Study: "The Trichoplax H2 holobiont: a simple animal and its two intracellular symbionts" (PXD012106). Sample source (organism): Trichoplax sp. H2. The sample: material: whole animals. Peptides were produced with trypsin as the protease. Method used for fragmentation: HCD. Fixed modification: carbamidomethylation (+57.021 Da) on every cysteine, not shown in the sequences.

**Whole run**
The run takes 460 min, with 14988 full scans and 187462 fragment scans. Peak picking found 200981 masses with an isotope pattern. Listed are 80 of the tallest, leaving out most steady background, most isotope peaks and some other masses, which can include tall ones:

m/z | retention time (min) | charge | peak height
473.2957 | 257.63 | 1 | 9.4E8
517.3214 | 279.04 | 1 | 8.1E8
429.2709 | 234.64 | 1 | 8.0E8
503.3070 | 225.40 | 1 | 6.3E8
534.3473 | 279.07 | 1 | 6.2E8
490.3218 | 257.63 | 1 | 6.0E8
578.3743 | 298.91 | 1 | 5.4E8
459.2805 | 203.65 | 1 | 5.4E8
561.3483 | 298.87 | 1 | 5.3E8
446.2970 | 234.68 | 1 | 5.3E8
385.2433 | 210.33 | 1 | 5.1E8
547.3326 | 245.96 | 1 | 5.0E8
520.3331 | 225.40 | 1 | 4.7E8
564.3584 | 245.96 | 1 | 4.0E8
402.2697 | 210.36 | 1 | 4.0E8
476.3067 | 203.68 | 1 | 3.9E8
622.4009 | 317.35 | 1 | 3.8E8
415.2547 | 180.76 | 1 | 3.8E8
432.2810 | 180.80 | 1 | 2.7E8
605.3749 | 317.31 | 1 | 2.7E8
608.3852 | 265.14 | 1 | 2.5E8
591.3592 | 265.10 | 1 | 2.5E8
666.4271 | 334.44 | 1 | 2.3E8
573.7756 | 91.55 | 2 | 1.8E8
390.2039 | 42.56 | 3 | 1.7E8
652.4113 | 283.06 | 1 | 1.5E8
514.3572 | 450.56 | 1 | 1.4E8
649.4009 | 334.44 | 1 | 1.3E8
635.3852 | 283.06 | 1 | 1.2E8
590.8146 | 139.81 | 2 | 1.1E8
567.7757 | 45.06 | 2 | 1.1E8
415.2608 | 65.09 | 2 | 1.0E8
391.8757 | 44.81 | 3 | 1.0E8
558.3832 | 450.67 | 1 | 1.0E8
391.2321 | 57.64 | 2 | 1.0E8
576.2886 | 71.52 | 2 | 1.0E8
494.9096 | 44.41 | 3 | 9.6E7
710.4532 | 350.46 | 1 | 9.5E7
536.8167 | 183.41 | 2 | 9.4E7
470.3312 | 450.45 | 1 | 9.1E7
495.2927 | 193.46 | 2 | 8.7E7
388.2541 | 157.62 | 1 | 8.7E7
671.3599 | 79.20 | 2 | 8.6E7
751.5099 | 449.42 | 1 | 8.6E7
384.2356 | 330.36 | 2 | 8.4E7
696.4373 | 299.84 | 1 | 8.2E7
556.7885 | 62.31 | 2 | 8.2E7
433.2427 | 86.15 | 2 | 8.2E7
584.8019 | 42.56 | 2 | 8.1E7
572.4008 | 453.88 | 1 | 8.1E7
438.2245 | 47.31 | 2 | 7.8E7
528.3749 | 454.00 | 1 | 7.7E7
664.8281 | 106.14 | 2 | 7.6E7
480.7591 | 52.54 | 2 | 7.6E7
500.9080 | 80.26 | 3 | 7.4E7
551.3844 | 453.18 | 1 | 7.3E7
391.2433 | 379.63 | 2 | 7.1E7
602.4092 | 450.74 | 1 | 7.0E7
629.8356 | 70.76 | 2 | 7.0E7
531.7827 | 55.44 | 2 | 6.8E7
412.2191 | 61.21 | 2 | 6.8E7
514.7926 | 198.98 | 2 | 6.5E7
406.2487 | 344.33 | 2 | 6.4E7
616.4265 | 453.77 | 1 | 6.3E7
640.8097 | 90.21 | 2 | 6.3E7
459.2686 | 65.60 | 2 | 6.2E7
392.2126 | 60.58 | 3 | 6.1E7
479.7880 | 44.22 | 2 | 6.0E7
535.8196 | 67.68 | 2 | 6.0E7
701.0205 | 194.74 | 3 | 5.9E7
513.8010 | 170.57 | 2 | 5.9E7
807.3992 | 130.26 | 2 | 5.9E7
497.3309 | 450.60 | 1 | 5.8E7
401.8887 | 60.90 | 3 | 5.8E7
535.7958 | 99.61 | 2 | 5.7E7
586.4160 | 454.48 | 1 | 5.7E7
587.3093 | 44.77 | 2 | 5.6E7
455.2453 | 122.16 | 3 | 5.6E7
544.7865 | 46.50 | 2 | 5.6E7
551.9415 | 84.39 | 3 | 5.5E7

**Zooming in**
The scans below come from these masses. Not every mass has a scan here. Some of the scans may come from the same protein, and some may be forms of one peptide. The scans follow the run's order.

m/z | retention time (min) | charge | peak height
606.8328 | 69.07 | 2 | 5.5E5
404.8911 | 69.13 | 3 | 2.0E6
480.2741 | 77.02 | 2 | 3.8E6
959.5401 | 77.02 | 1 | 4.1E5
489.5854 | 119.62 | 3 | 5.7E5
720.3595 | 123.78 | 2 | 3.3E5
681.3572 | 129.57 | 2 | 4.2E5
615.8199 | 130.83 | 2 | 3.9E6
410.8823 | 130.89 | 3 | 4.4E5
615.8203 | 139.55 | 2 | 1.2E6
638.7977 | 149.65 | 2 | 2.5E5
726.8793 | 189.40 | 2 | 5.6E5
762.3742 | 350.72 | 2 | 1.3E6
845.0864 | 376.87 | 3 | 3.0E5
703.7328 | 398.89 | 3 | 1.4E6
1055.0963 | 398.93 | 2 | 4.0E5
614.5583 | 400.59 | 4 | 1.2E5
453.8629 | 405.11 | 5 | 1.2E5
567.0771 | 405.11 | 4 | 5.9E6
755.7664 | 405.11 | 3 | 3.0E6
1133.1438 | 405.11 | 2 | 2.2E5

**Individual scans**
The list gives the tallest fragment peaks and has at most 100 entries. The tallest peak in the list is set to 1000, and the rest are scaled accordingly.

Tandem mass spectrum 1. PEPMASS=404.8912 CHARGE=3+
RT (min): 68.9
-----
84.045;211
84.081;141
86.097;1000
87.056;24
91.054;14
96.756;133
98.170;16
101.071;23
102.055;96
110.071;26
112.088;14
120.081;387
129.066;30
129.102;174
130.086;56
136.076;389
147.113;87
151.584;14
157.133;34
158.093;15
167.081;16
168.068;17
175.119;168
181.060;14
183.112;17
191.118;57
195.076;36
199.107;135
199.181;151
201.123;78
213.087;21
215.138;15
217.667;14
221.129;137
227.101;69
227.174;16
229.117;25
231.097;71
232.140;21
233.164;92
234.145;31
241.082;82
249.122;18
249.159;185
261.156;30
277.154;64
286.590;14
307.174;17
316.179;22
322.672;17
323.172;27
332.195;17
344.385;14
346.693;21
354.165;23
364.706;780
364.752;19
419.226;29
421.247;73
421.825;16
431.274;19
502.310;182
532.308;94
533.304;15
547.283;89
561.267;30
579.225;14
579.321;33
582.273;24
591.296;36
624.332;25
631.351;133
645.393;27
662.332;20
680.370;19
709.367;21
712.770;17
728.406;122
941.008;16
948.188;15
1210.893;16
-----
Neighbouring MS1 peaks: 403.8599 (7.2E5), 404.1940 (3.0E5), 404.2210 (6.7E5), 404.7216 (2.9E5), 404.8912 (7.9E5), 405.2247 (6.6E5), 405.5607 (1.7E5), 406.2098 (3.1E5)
What each peak is:
- 86.097: imm L/I
- 364.706: y6++
- 84.045: imm E-H2O
- 502.310: y4
- 175.119: y1
- 199.181: int LL-CO
- 84.081: imm K-NH3
- 199.107: int PE-CO
- 631.351: y5
- 728.406: y6
- 102.055: a1
- 241.082: b2-H2O
- 421.247: y7++
- 231.097: a2
- 227.101: int PE
- 354.165: b3-H2O
- 101.071: imm Q
- 316.179: y5++
- 431.274: y3
- 307.174: y5-H2O++
- 227.174: int LL
- 533.304: y9-H2O++
- 158.093: y1-NH3
- 112.088: imm R-NH3
ID: EELLPEAQKR (confidence 99%)
Source protein: Enoyl-CoA delta isomerase 1, mitochondrial (TRIADDRAFT_60851, B3S9B9, Trichoplax adhaerens)

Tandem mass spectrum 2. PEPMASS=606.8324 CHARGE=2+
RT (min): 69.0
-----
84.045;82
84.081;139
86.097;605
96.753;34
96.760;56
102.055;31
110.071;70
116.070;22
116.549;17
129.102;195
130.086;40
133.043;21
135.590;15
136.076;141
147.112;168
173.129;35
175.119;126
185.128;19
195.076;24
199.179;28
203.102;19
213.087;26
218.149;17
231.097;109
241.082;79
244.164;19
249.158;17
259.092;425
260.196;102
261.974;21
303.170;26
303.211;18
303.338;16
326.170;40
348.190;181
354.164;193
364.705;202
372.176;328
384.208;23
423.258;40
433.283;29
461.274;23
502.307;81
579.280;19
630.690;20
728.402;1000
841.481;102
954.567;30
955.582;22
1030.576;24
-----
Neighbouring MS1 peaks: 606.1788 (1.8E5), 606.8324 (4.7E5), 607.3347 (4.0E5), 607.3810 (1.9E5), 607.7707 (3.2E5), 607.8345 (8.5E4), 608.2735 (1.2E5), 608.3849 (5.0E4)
The same neutral mass as scan 1, at another charge and at about the same time. Recurring here: that scan's y1, y4, y6 and y6++.
What each peak is:
- 728.402: y6
- 86.097: imm L/I
- 259.092: b2
- 372.176: b3
- 364.705: y6++
- 354.164: b3-H2O
- 84.081: imm K-NH3
- 175.119: y1
- 231.097: a2
- 841.481: y7
- 84.045: imm E-H2O
- 502.307: y4
- 241.082: b2-H2O
- 102.055: a1
- 954.567: y8
- 303.211: y2
ID: EELLPEAQKR (confidence 99%)
Source protein: Enoyl-CoA delta isomerase 1, mitochondrial (TRIADDRAFT_60851, B3S9B9, Trichoplax adhaerens)

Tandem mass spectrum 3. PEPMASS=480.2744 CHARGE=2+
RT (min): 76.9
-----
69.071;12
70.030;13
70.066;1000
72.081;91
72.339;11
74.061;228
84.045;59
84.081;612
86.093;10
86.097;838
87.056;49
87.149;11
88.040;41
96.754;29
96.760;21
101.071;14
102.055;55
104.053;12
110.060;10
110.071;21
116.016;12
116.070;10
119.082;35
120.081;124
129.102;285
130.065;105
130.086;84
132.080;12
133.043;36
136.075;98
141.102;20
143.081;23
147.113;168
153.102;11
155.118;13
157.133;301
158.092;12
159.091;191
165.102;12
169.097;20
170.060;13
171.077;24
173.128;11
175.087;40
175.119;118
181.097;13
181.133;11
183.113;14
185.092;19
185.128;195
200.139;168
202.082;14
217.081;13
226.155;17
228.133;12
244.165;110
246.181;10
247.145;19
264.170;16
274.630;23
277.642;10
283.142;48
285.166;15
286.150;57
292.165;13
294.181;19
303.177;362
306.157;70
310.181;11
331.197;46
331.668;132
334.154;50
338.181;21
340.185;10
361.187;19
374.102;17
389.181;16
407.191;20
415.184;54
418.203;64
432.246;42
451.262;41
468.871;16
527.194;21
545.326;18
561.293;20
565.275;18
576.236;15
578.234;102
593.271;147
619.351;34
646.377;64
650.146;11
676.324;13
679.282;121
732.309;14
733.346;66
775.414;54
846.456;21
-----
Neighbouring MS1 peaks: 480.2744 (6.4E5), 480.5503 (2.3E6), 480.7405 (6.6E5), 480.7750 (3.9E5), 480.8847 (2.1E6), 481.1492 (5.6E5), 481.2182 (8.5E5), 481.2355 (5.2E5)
What each peak is:
- 70.066: imm P
- 86.097: imm L/I
- 84.081: imm K-NH3
- 157.133: a2
- 129.102: y1-H2O
- 74.061: imm T
- 185.128: b2
- 147.113: y1
- 244.165: y2
- 130.086: y1-NH3
- 646.377: y6
- 84.045: imm E-H2O
- 102.055: imm E
- 775.414: y7
- 331.197: y3
- 432.246: y4
- 846.456: y8
- 545.326: y5
- 226.155: y2-H2O
ID: LAETLTSPK (confidence 99%)
Source protein: Enoyl-CoA delta isomerase 1, mitochondrial (TRIADDRAFT_60851, B3S9B9, Trichoplax adhaerens)
Probably mixed in: KYDWPATCDQR (3+), giving y1 175.119, b2 292.165, y2 303.177, b3 407.191, y3 418.203, y4 578.234, b4 593.271, y5 679.282

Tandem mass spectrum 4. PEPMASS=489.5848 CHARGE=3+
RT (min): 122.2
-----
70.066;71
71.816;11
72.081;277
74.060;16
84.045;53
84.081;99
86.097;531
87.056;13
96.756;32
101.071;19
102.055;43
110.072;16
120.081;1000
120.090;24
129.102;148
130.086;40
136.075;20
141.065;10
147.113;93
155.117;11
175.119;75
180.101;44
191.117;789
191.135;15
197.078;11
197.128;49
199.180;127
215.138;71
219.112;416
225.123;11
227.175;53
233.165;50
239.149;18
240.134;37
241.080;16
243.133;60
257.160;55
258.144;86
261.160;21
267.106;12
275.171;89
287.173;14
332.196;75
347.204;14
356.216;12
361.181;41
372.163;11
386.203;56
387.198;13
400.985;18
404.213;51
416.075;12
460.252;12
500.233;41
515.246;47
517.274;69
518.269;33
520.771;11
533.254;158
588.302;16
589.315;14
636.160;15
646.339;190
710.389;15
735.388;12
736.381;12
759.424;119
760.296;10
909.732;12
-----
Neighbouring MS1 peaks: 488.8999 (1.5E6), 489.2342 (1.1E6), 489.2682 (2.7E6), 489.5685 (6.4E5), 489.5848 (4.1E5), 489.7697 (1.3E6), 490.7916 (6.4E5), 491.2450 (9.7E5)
What each peak is:
- 120.081: imm F
- 86.097: imm L/I
- 72.081: imm V
- 646.339: y6
- 533.254: y5
- 129.102: y1-H2O
- 84.081: imm K-NH3
- 147.113: y1
- 275.171: y3
- 258.144: y3-NH3
- 215.138: int LE-CO
- 243.133: int LE
- 386.203: y4-H2O
- 257.160: y3-H2O
- 84.045: imm E-H2O
- 404.213: y4
- 515.246: y5-H2O
- 180.101: b3++
- 102.055: imm E
- 130.086: y1-NH3
- 74.060: y1++
- 225.123: int LE-H2O
ID: TEKDFTVLEEGAK (confidence 85%)
Source protein: Translin-associated factor X-interacting protein 1 N-terminal domain-containing protein (TRIADDRAFT_52557, B3RJ37, Trichoplax adhaerens)

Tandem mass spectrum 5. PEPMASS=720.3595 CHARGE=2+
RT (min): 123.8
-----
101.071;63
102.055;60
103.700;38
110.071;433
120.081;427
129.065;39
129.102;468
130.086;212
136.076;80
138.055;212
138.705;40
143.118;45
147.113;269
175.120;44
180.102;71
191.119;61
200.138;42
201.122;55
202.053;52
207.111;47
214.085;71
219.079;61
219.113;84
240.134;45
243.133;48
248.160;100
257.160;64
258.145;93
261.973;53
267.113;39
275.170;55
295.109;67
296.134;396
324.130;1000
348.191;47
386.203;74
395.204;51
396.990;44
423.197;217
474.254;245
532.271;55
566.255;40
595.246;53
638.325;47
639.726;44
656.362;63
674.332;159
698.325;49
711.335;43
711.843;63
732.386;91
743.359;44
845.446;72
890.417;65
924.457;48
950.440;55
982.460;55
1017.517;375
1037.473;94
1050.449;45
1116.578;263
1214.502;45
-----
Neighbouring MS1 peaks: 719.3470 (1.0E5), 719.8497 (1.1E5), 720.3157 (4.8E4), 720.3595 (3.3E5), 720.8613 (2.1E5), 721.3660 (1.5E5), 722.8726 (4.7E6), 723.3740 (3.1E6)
What each peak is:
- 324.130: b3
- 129.102: y1-H2O
- 110.071: imm H
- 296.134: a3
- 1017.517: y9
- 147.113: y1
- 1116.578: y10
- 423.197: b4
- 130.086: y1-NH3
- 1037.473: b10
- 258.145: y2-NH3
- 732.386: y6
- 386.203: y3-NH3
- 257.160: y2-H2O
- 711.843: p-NH3++
- 101.071: imm Q
- 102.055: a1
- 275.170: y2
- 201.122: int LS
- 532.271: y4
- 595.246: b6
- 395.204: a4
- 243.133: int LE
ID: (ac)-SGHVGDLSLEQQK (confidence 99%)
Source protein: CRAL-TRIO domain-containing protein (TRIADDRAFT_60319, B3S7W5, Trichoplax adhaerens)

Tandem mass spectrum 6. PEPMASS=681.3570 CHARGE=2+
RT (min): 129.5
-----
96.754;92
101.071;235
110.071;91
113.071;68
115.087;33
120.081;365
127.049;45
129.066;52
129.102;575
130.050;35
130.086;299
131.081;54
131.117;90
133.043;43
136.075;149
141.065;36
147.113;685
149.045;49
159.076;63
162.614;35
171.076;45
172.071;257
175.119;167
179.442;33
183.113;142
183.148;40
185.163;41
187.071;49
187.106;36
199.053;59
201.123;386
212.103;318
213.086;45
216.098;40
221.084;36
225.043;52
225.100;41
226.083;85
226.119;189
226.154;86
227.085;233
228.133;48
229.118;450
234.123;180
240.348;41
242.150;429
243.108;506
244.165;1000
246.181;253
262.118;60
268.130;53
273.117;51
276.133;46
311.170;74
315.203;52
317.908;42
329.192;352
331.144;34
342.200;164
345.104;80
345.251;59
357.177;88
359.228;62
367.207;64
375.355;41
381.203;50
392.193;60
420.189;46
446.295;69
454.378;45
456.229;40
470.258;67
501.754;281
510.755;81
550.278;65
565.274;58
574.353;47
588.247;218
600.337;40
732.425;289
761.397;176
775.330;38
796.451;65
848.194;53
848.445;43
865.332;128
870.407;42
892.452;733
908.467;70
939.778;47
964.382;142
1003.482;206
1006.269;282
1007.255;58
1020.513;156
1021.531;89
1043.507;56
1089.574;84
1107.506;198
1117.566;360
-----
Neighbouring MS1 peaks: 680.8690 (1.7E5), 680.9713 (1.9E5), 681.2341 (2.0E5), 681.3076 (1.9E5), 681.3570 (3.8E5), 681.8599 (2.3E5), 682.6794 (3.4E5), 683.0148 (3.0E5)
What each peak is:
- 892.452: y8
- 147.113: y1
- 129.102: y1-H2O
- 229.118: b2
- 201.123: a2
- 130.086: y1-NH3
- 732.425: y7
- 501.754: y9-H2O++
- 246.181: y2
- 101.071: imm Q
- 1003.482: y9-NH3
- 342.200: b3
- 1020.513: y9
- 357.177: int DIQ
- 510.755: y9++
- 446.295: y4
- 470.258: b4
- 345.251: y3
- 574.353: y5
- 133.043: imm C(cam)
ID: LDIQCGTQTVVK (confidence 99%)
Source protein: FAD dependent oxidoreductase domain-containing protein (TRIADDRAFT_60336, B3S7Y1, Trichoplax adhaerens)

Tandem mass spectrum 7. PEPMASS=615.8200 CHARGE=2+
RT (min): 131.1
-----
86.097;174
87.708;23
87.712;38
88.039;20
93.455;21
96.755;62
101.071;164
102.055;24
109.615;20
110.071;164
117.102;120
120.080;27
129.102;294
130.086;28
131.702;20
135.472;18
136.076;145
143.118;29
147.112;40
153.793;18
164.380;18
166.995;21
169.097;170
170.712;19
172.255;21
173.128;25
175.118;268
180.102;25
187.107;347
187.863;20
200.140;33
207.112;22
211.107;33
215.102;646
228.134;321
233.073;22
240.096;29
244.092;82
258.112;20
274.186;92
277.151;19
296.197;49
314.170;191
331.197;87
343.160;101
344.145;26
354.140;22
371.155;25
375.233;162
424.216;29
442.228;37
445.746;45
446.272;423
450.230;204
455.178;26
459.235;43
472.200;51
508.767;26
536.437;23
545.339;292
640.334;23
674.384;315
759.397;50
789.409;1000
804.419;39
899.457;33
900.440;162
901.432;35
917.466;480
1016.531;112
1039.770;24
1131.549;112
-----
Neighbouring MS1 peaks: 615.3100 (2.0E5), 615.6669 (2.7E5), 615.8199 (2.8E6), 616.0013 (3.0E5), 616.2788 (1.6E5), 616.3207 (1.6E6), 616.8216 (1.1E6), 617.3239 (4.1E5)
What each peak is:
- 215.102: b2
- 446.272: y4
- 187.107: a2
- 545.339: y5
- 175.118: y1
- 86.097: imm L/I
- 101.071: imm Q
- 375.233: y3
- 1016.531: y9
- 1131.549: y10
- 274.186: y2
- 472.200: int DIQD
- 508.767: y9++
- 88.039: imm D
ID: VDIQDDVATVR (confidence 98%)
Source protein: Enoyl-CoA delta isomerase 1, mitochondrial (TRIADDRAFT_60851, B3S9B9, Trichoplax adhaerens)

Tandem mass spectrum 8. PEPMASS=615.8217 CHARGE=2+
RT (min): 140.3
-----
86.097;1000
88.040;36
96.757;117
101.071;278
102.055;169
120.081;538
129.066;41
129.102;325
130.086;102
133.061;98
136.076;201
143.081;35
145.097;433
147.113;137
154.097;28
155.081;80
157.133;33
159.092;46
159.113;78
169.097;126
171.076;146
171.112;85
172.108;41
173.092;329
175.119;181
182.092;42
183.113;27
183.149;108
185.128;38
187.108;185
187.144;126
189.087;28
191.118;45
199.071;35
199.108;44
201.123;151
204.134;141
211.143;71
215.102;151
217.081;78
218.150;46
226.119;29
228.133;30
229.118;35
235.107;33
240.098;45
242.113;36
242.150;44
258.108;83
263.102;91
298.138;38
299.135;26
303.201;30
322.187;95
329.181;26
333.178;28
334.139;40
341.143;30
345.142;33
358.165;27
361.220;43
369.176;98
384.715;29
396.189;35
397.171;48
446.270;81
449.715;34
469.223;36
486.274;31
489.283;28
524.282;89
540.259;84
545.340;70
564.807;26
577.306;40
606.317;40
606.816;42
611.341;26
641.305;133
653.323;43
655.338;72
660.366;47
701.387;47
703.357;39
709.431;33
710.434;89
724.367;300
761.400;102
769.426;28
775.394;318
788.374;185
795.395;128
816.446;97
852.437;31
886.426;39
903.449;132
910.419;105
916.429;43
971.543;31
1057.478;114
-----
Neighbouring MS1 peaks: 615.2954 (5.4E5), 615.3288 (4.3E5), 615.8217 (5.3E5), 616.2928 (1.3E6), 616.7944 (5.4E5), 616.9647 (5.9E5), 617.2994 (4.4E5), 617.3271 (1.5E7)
Same precursor as scan 7, but 9 min later. Shared peaks include that scan's b2, y1, y4 and y5.
What each peak is:
- 86.097: imm L/I
- 775.394: y7
- 101.071: imm Q
- 187.108: a2
- 175.119: y1
- 215.102: b2
- 903.449: y8
- 446.270: y4
- 545.340: y5
- 660.366: y6
- 606.816: p-H2O++
- 886.426: y8-NH3
- 88.040: imm D
ID: VDIQDDVATVR (confidence 99%)
Source protein: Enoyl-CoA delta isomerase 1, mitochondrial (TRIADDRAFT_60851, B3S9B9, Trichoplax adhaerens)
Probably mixed in: TAFDAAEYSVR (2+), giving b2 173.092, y3 361.220, y4 524.282, y5 653.323, y7 795.395, y8 910.419

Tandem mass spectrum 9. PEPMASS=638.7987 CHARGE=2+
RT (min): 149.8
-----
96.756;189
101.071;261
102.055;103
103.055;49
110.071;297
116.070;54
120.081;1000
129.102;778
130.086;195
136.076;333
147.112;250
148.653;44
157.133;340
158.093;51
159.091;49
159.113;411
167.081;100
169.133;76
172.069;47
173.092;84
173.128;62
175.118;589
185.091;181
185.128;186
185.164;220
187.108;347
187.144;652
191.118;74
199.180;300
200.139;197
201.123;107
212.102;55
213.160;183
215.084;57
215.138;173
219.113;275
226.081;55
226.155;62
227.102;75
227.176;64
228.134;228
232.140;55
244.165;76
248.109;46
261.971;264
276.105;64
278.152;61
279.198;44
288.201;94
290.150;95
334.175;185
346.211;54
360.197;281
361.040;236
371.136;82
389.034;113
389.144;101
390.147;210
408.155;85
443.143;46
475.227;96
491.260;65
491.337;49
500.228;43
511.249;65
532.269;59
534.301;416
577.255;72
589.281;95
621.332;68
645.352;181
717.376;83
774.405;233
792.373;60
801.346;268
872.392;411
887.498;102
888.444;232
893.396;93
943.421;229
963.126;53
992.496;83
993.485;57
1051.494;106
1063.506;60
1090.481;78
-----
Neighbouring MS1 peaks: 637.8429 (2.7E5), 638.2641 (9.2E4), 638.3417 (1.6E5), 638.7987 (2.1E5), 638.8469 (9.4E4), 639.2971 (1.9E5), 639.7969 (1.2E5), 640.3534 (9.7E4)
What each peak is:
- 120.081: imm F
- 175.118: y1
- 159.113: a2
- 872.392: y7
- 187.108: b2
- 136.076: imm Y
- 360.197: y3
- 801.346: y6
- 101.071: imm Q
- 943.421: y8
- 334.175: b3
- 475.227: y4
- 290.150: int FAA
- 1090.481: y9
- 232.140: y2
- 158.093: y1-NH3
ID: SVFAAYYDQGR (confidence 99%)
Source protein: FAD dependent oxidoreductase domain-containing protein (TRIADDRAFT_60336, B3S7Y1, Trichoplax adhaerens)

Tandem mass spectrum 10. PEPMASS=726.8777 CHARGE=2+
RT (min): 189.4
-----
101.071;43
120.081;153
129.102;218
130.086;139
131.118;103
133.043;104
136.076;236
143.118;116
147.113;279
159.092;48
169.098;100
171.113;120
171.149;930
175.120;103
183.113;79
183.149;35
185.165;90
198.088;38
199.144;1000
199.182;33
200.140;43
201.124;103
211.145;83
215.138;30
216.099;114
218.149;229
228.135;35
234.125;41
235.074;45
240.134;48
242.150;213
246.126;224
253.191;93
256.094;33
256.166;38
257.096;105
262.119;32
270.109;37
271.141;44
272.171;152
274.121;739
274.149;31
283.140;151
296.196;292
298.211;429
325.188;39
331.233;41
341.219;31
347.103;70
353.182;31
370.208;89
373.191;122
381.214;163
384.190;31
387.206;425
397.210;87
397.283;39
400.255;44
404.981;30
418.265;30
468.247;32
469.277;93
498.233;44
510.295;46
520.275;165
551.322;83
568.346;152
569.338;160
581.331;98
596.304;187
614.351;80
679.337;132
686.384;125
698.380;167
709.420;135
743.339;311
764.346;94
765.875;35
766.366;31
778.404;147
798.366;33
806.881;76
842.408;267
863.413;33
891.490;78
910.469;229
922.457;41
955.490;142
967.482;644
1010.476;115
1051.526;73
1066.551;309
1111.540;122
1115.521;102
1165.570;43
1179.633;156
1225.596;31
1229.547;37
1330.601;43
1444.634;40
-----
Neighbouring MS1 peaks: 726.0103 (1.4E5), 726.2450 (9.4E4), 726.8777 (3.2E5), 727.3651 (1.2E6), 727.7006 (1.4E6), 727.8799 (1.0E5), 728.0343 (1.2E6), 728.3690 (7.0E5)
What each peak is:
- 274.121: b2
- 967.482: y9
- 387.206: b3
- 1066.551: y10
- 910.469: y8
- 246.126: a2
- 698.380: y6
- 569.338: y5
- 1179.633: y11
- 272.171: y2
- 373.191: int CLV
- 133.043: imm C(cam)
- 175.120: y1
- 551.322: y5-H2O
- 270.109: int GPD
ID: ICLVGPDEPTVPR (confidence 99%)
Source protein: FAD dependent oxidoreductase domain-containing protein (TRIADDRAFT_60336, B3S7Y1, Trichoplax adhaerens)
Probably mixed in: VVVVGNPANTNCLVM(ox)SQYAK (3+), giving y1 147.113, b2 199.144, y2 218.149, b3 298.211, y3 381.214, b4 397.283, b6 568.346, y5 596.304, y6 743.339, y7 842.408, y8 955.490, y9 1115.521, b12 1225.596, y11 1330.601

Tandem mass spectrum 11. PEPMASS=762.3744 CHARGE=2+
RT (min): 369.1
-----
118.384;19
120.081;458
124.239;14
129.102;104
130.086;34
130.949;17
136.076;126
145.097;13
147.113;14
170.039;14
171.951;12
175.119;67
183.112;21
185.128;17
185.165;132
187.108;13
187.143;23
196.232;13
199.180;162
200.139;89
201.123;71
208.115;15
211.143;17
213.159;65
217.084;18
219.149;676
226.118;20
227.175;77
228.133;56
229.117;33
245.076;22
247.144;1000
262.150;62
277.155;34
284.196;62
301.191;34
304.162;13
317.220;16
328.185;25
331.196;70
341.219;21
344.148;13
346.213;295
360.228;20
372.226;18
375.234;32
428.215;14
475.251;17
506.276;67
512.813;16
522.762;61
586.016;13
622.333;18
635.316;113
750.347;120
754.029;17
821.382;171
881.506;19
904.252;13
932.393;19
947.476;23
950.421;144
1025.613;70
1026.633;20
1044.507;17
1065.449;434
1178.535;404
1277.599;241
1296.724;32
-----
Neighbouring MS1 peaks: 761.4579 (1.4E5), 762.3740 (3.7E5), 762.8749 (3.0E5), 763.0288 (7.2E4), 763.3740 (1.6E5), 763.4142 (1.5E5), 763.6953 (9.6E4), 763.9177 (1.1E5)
What each peak is: nothing assigned
ID: none found

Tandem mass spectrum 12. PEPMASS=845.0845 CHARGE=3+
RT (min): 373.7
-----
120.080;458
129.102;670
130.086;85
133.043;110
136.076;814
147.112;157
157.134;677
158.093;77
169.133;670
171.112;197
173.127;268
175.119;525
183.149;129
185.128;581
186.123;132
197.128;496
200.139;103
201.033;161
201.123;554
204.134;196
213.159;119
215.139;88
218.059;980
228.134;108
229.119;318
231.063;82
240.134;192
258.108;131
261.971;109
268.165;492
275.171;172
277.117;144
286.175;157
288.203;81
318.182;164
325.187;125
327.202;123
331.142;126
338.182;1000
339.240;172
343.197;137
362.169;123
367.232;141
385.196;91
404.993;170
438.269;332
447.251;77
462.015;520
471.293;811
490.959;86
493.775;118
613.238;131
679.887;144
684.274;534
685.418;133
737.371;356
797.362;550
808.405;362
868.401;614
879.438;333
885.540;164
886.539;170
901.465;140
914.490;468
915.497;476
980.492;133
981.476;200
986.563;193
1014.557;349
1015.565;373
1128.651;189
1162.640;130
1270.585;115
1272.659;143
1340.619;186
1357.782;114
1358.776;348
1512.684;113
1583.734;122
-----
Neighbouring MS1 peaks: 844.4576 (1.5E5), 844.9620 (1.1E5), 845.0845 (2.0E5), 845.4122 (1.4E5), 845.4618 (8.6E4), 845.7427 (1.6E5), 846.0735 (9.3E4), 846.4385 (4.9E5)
What each peak is:
- 338.182: y2
- 136.076: imm Y
- 157.134: a2
- 868.401: y7
- 185.128: b2
- 797.362: y6
- 684.274: y5
- 175.119: y1
- 268.165: b3-H2O
- 438.269: b5-H2O
- 286.175: b3
- 367.232: b4-H2O
- 343.197: int ATVA
- 613.238: y4
- 133.043: imm C(cam)
- 158.093: y1-NH3
ID: LATVAAINGHATAAGCSVALACDYR (confidence 90%)
Source protein: Enoyl-CoA delta isomerase 1, mitochondrial (TRIADDRAFT_60851, B3S9B9, Trichoplax adhaerens)
Probably mixed in: GCLPVFESITLPVAGK (2+), giving y1 147.112, y2 204.134, b2 218.059, y3 275.171, b3 331.142, y5 471.293, y9 885.540

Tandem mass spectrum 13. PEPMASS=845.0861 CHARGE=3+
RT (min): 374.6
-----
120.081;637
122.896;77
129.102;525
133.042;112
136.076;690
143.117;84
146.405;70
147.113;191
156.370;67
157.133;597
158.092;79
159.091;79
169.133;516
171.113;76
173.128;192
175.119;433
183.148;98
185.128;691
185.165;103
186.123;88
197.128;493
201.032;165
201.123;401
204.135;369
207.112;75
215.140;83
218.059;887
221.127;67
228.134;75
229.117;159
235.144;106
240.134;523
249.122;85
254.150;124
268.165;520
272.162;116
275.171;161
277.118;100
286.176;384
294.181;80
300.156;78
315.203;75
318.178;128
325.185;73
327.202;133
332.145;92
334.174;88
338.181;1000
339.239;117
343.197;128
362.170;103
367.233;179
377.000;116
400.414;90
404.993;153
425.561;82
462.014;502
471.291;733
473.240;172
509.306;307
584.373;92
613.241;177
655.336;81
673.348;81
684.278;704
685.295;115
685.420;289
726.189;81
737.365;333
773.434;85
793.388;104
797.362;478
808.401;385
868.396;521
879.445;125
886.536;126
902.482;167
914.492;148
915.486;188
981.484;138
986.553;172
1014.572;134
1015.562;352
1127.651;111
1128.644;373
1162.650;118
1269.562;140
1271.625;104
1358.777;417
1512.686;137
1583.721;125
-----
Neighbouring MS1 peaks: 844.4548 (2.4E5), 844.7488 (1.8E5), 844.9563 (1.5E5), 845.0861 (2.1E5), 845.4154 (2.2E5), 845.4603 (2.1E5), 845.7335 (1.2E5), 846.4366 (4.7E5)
The same precursor as scan 12. Shared peaks include scan 12's b2, b3, y1, y2, y4, y5, y6 and y7.
What each peak is:
- 338.181: y2
- 684.278: y5
- 185.128: b2
- 136.076: imm Y
- 157.133: a2
- 868.396: y7
- 268.165: b3-H2O
- 797.362: y6
- 175.119: y1
- 286.176: b3
- 509.306: b6-H2O
- 367.233: b4-H2O
- 613.241: y4
- 343.197: int ATVA
- 254.150: int ATV-H2O
- 272.162: int ATV
- 133.042: imm C(cam)
- 158.092: y1-NH3
ID: LATVAAINGHATAAGCSVALACDYR (confidence 90%)
Source protein: Enoyl-CoA delta isomerase 1, mitochondrial (TRIADDRAFT_60851, B3S9B9, Trichoplax adhaerens)
Probably mixed in: GCLPVFESITLPVAGK (2+), giving y1 147.113, y2 204.135, b2 218.059, y3 275.171, y5 471.291, y6 584.373, y7 685.420

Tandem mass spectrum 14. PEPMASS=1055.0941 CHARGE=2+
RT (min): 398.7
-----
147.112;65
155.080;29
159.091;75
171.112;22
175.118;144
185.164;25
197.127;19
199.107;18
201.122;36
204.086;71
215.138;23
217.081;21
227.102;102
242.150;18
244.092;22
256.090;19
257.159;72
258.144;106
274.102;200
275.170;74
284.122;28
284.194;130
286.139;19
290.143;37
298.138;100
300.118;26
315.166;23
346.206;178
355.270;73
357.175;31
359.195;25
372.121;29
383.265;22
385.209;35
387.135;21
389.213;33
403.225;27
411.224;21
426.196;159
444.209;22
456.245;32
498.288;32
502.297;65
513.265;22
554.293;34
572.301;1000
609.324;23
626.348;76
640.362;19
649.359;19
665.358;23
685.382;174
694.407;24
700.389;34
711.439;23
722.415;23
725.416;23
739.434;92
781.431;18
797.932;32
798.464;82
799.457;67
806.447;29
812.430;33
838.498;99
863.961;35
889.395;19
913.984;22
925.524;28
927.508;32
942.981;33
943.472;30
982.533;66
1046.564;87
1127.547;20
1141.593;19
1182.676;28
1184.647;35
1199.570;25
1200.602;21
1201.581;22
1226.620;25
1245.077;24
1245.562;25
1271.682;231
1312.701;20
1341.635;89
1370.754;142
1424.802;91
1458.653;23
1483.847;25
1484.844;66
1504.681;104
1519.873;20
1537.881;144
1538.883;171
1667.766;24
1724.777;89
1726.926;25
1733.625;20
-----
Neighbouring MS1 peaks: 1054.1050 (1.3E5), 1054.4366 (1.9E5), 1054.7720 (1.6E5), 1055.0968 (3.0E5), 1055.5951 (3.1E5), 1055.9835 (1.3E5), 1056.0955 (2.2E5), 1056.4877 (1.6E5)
What each peak is:
- 572.301: y5
- 1271.682: y11
- 346.206: y3
- 685.382: y6
- 1538.883: b14 isotope
- 426.196: int PEAQ
- 1537.881: b14
- 1370.754: y12
- 284.194: b3
- 258.144: y2-NH3
- 227.102: int PE
- 298.138: int PEA
- 838.498: b8
- 739.434: b7
- 1424.802: b13
- 1046.564: p-NH3++
- 798.464: y7
- 626.348: b6
- 275.170: y2
- 355.270: a4
- 257.159: y2-H2O
- 147.112: y1
- 1184.647: y10
- 385.209: int GLVD
- 863.961: y15++
- 554.293: y5-H2O
- 797.932: y14-NH3++
- 456.245: int LVDQ
- 498.288: b5
- 927.508: y8
- 357.175: int DQL
- 806.447: y14++
- 1182.676: b11
- 925.524: b9
- 1726.926: y15
- 1483.847: y13
- 722.415: b7-NH3
- 609.324: b6-NH3
- 711.439: a7
- 244.092: int DQ
- 171.112: b2
- 383.265: b4
- 411.224: int LPEA
- 1519.873: b14-H2O
- 199.107: int PE-CO
- 242.150: int QL
- 781.431: y7-NH3
ID: LGLVDQLVSKEELLPEAQK (confidence 99%)
Source protein: Enoyl-CoA delta isomerase 1, mitochondrial (TRIADDRAFT_60851, B3S9B9, Trichoplax adhaerens)
Probably mixed in: TGDIGYYDDEGLFYLVDR (2+), giving y1 175.118, b3 274.102, y2 290.143, y3 389.213, b5 444.209, y4 502.297, y5 665.358, y6 812.430, y8 982.533, y11 1341.635, y12 1504.681, y14 1724.777

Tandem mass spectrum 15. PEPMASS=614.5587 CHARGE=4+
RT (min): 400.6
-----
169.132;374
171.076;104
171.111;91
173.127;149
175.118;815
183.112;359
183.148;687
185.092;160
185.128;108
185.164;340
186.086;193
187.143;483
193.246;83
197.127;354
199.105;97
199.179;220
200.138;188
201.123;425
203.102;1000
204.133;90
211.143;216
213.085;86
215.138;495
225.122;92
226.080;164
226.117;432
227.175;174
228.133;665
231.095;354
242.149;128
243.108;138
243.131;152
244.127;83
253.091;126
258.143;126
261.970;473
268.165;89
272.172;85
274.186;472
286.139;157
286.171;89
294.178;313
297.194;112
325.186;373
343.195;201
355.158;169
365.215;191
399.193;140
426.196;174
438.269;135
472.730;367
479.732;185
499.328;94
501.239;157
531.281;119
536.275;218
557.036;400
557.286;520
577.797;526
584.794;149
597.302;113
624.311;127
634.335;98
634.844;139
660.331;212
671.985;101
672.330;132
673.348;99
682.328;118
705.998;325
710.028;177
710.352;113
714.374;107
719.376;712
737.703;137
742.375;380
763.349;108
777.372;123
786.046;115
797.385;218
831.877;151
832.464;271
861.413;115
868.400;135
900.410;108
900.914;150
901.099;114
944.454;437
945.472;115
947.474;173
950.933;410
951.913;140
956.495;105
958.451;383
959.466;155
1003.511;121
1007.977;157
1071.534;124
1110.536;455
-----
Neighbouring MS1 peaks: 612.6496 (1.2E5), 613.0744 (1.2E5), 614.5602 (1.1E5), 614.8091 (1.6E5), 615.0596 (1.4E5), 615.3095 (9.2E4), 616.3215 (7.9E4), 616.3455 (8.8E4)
What each peak is:
- 719.376: y6
- 228.133: b3
- 1110.536: y9
- 950.933: y15++
- 183.112: y3++
- 294.178: y2
- 832.464: y7
- 365.215: y3
- 200.138: a3
- 947.474: y8
- 831.877: y13++
- 900.914: y14++ isotope
- 624.311: y10++
- 786.046: y20+++
- 900.410: y14++
- 671.985: y16+++
- 673.348: b12++
ID: VGALTITHDNWHYDIPQEAFK (confidence 99%)
Source protein: FAD dependent oxidoreductase domain-containing protein (TRIADDRAFT_60336, B3S7Y1, Trichoplax adhaerens)

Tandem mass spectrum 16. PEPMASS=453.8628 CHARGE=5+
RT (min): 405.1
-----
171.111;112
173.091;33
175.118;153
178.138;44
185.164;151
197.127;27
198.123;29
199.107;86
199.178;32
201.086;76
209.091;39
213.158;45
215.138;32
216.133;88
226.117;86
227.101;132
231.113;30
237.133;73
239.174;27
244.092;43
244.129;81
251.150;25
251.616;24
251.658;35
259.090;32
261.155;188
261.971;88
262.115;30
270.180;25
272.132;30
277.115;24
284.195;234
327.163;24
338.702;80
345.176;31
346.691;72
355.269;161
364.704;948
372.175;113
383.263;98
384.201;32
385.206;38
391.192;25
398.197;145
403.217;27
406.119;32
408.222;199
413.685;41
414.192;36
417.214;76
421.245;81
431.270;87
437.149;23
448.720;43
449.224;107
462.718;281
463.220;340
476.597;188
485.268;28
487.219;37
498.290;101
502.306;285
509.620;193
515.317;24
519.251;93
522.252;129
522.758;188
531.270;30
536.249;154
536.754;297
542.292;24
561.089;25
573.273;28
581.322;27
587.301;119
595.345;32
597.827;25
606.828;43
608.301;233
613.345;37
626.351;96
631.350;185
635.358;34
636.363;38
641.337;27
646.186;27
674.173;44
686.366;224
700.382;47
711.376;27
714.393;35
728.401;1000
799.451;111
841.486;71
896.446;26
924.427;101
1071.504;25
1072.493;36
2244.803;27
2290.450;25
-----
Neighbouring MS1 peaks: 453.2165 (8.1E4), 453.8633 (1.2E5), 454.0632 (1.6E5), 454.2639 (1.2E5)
Relative to scan 14, the neutral mass is about 156.10 Da heavier. The peaks in common include that scan's b2, b3, b4, b5 and b6. Moved by the same mass: scan 14's y2 to 431.270 (y3 here), y3 to 502.306 (y4 here), y5 to 728.401 (y6 here), y6 to 841.486 (y7 here).
What each peak is:
- 728.401: y6
- 364.704: y6++
- 502.306: y4
- 284.195: b3
- 509.620: y13+++
- 476.597: y12+++
- 631.350: y5
- 355.269: a4
- 175.118: y1
- 185.164: int LV-CO
- 227.101: int PE
- 372.175: int EEL
- 171.111: b2
- 498.290: b5
- 383.263: b4
- 626.351: b6
- 216.133: int SK
- 431.270: y3
- 199.107: int PE-CO
- 421.245: y7++
- 201.086: int EA
- 841.486: y7
- 213.158: int LV
- 606.828: y10++
- 244.092: int DQ
- 209.091: int PE-H2O
- 385.206: int GLVD
- 251.658: y4++
- 714.393: y12++
- 173.091: int EA-CO
- 259.090: int EE
- 345.176: int SKE
- 198.123: int SK-H2O
- 711.376: y6-NH3
- 597.827: y10-H2O++
- 270.180: int GLV
- 327.163: int SKE-H2O
ID: LGLVDQLVSKEELLPEAQKR (confidence 99%)
Source protein: Enoyl-CoA delta isomerase 1, mitochondrial (TRIADDRAFT_60851, B3S9B9, Trichoplax adhaerens)
Probably mixed in: VHRLECEFMAEFNK (4+), giving b2 237.133, y2 261.155, y3 408.222, y5 608.301, b5 635.358, b7 924.427, b8 1071.504

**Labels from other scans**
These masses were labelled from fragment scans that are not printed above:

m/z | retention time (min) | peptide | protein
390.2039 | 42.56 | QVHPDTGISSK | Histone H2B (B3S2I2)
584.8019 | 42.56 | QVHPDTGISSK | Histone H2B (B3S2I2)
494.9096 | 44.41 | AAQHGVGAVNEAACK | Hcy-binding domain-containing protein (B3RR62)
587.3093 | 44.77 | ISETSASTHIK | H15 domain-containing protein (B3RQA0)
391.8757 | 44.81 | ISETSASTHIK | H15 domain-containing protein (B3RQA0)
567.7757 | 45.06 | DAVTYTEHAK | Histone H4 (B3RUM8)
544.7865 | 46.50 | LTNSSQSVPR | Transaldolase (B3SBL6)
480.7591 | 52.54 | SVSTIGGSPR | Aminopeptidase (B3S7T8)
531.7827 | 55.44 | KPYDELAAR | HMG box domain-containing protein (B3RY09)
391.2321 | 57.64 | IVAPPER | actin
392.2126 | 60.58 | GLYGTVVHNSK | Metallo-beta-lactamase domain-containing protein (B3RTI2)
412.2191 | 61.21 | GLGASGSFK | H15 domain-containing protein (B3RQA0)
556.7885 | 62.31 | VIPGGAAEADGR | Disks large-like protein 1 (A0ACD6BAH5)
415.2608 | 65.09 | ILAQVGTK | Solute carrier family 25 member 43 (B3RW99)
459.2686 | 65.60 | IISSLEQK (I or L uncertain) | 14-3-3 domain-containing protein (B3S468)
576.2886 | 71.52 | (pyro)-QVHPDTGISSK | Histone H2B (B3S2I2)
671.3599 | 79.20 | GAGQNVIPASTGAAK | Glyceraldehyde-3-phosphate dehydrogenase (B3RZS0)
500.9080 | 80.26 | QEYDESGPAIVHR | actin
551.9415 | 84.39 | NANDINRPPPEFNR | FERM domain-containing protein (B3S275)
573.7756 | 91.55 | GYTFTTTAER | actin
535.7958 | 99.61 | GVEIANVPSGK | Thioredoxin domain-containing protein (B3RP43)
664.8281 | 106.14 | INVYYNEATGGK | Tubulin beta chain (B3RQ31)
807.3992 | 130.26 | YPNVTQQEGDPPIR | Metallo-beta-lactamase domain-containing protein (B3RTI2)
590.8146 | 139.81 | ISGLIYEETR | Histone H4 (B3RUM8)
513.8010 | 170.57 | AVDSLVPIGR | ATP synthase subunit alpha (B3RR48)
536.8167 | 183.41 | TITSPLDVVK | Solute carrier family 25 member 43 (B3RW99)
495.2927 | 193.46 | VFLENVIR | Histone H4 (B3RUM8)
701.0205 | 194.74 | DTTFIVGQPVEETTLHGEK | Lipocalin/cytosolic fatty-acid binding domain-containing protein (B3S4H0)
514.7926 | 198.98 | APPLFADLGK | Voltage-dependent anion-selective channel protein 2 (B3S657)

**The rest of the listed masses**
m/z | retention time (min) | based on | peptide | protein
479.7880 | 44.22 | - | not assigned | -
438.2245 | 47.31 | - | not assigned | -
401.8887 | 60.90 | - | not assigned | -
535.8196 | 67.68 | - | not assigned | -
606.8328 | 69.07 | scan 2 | EELLPEAQKR | Enoyl-CoA delta isomerase 1, mitochondrial (B3S9B9)
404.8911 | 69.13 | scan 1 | EELLPEAQKR | Enoyl-CoA delta isomerase 1, mitochondrial (B3S9B9)
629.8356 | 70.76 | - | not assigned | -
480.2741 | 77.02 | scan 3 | LAETLTSPK | Enoyl-CoA delta isomerase 1, mitochondrial (B3S9B9)
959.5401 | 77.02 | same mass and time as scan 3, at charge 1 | LAETLTSPK | Enoyl-CoA delta isomerase 1, mitochondrial (B3S9B9)
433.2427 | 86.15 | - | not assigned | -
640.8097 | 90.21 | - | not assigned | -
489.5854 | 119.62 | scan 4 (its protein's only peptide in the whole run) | TEKDFTVLEEGAK | Translin-associated factor X-interacting protein 1 N-terminal domain-containing protein (B3RJ37) (rests on one peptide)
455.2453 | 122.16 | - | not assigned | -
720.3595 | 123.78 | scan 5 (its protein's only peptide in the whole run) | (ac)-SGHVGDLSLEQQK | CRAL-TRIO domain-containing protein (B3S7W5) (rests on one peptide)
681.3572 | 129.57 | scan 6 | LDIQCGTQTVVK | FAD dependent oxidoreductase domain-containing protein (B3S7Y1)
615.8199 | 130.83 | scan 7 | VDIQDDVATVR | Enoyl-CoA delta isomerase 1, mitochondrial (B3S9B9)
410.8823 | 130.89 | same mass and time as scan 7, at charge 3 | VDIQDDVATVR | Enoyl-CoA delta isomerase 1, mitochondrial (B3S9B9)
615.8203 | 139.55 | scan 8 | VDIQDDVATVR | Enoyl-CoA delta isomerase 1, mitochondrial (B3S9B9)
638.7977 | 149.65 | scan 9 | SVFAAYYDQGR | FAD dependent oxidoreductase domain-containing protein (B3S7Y1)
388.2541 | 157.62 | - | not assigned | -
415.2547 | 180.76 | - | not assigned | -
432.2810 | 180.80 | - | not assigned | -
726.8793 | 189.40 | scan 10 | ICLVGPDEPTVPR | FAD dependent oxidoreductase domain-containing protein (B3S7Y1)
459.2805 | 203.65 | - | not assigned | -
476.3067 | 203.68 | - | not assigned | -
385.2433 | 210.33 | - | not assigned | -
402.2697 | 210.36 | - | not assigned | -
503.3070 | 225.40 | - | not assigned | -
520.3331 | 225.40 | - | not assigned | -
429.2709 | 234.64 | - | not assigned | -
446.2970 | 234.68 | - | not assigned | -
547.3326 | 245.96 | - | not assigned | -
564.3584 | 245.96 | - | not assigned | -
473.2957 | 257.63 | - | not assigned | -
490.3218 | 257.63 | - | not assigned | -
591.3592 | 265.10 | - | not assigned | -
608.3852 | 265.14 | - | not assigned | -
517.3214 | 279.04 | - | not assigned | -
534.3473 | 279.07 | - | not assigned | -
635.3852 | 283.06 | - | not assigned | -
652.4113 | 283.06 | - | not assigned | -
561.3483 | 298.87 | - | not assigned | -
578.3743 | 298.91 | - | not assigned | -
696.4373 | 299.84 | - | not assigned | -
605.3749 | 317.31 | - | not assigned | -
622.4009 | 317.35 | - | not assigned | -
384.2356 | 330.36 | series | probably an ethoxylated polymer, one of a series with steps of C2H4O | -
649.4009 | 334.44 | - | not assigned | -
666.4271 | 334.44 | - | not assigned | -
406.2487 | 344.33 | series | probably an ethoxylated polymer, one of a series with steps of C2H4O | -
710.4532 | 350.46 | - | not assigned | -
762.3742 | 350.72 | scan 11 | not assigned | -
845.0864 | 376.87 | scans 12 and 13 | LATVAAINGHATAAGCSVALACDYR | Enoyl-CoA delta isomerase 1, mitochondrial (B3S9B9)
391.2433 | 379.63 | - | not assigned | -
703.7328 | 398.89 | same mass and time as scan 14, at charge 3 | LGLVDQLVSKEELLPEAQK | Enoyl-CoA delta isomerase 1, mitochondrial (B3S9B9)
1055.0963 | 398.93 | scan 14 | LGLVDQLVSKEELLPEAQK | Enoyl-CoA delta isomerase 1, mitochondrial (B3S9B9)
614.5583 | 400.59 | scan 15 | VGALTITHDNWHYDIPQEAFK | FAD dependent oxidoreductase domain-containing protein (B3S7Y1)
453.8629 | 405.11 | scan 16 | LGLVDQLVSKEELLPEAQKR | Enoyl-CoA delta isomerase 1, mitochondrial (B3S9B9)
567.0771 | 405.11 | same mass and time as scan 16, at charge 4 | LGLVDQLVSKEELLPEAQKR | Enoyl-CoA delta isomerase 1, mitochondrial (B3S9B9)
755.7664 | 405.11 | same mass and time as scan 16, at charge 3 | LGLVDQLVSKEELLPEAQKR | Enoyl-CoA delta isomerase 1, mitochondrial (B3S9B9)
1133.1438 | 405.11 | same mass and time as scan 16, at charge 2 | LGLVDQLVSKEELLPEAQKR | Enoyl-CoA delta isomerase 1, mitochondrial (B3S9B9)
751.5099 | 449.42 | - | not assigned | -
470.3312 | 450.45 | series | probably an ethoxylated polymer, one of a series with steps of C2H4O | -
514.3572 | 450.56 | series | probably an ethoxylated polymer, one of a series with steps of C2H4O | -
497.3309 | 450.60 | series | probably an ethoxylated polymer, one of a series with steps of C2H4O | -
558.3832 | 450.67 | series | probably an ethoxylated polymer, one of a series with steps of C2H4O | -
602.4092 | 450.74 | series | probably an ethoxylated polymer, one of a series with steps of C2H4O | -
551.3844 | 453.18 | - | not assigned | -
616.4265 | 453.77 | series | probably an ethoxylated polymer, one of a series with steps of C2H4O | -
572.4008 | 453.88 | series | probably an ethoxylated polymer, one of a series with steps of C2H4O | -
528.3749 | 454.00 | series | probably an ethoxylated polymer, one of a series with steps of C2H4O | -
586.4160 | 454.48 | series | probably an ethoxylated polymer, one of a series with steps of C2H4O | -

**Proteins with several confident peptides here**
- Scans 1, 2, 3, 7, 8, 12, 13, 14 and 16: 6 peptides of Enoyl-CoA delta isomerase 1, mitochondrial (TRIADDRAFT_60851, B3S9B9, Trichoplax adhaerens). These scans cover residues 11-21, 99-123, 181-200 and 238-246 of its 263 residues.
- Scans 6, 9, 10 and 15: 4 peptides of FAD dependent oxidoreductase domain-containing protein (TRIADDRAFT_60336, B3S7Y1, Trichoplax adhaerens). These scans cover residues 37-49, 55-65, 235-246 and 384-404 of its 413 residues.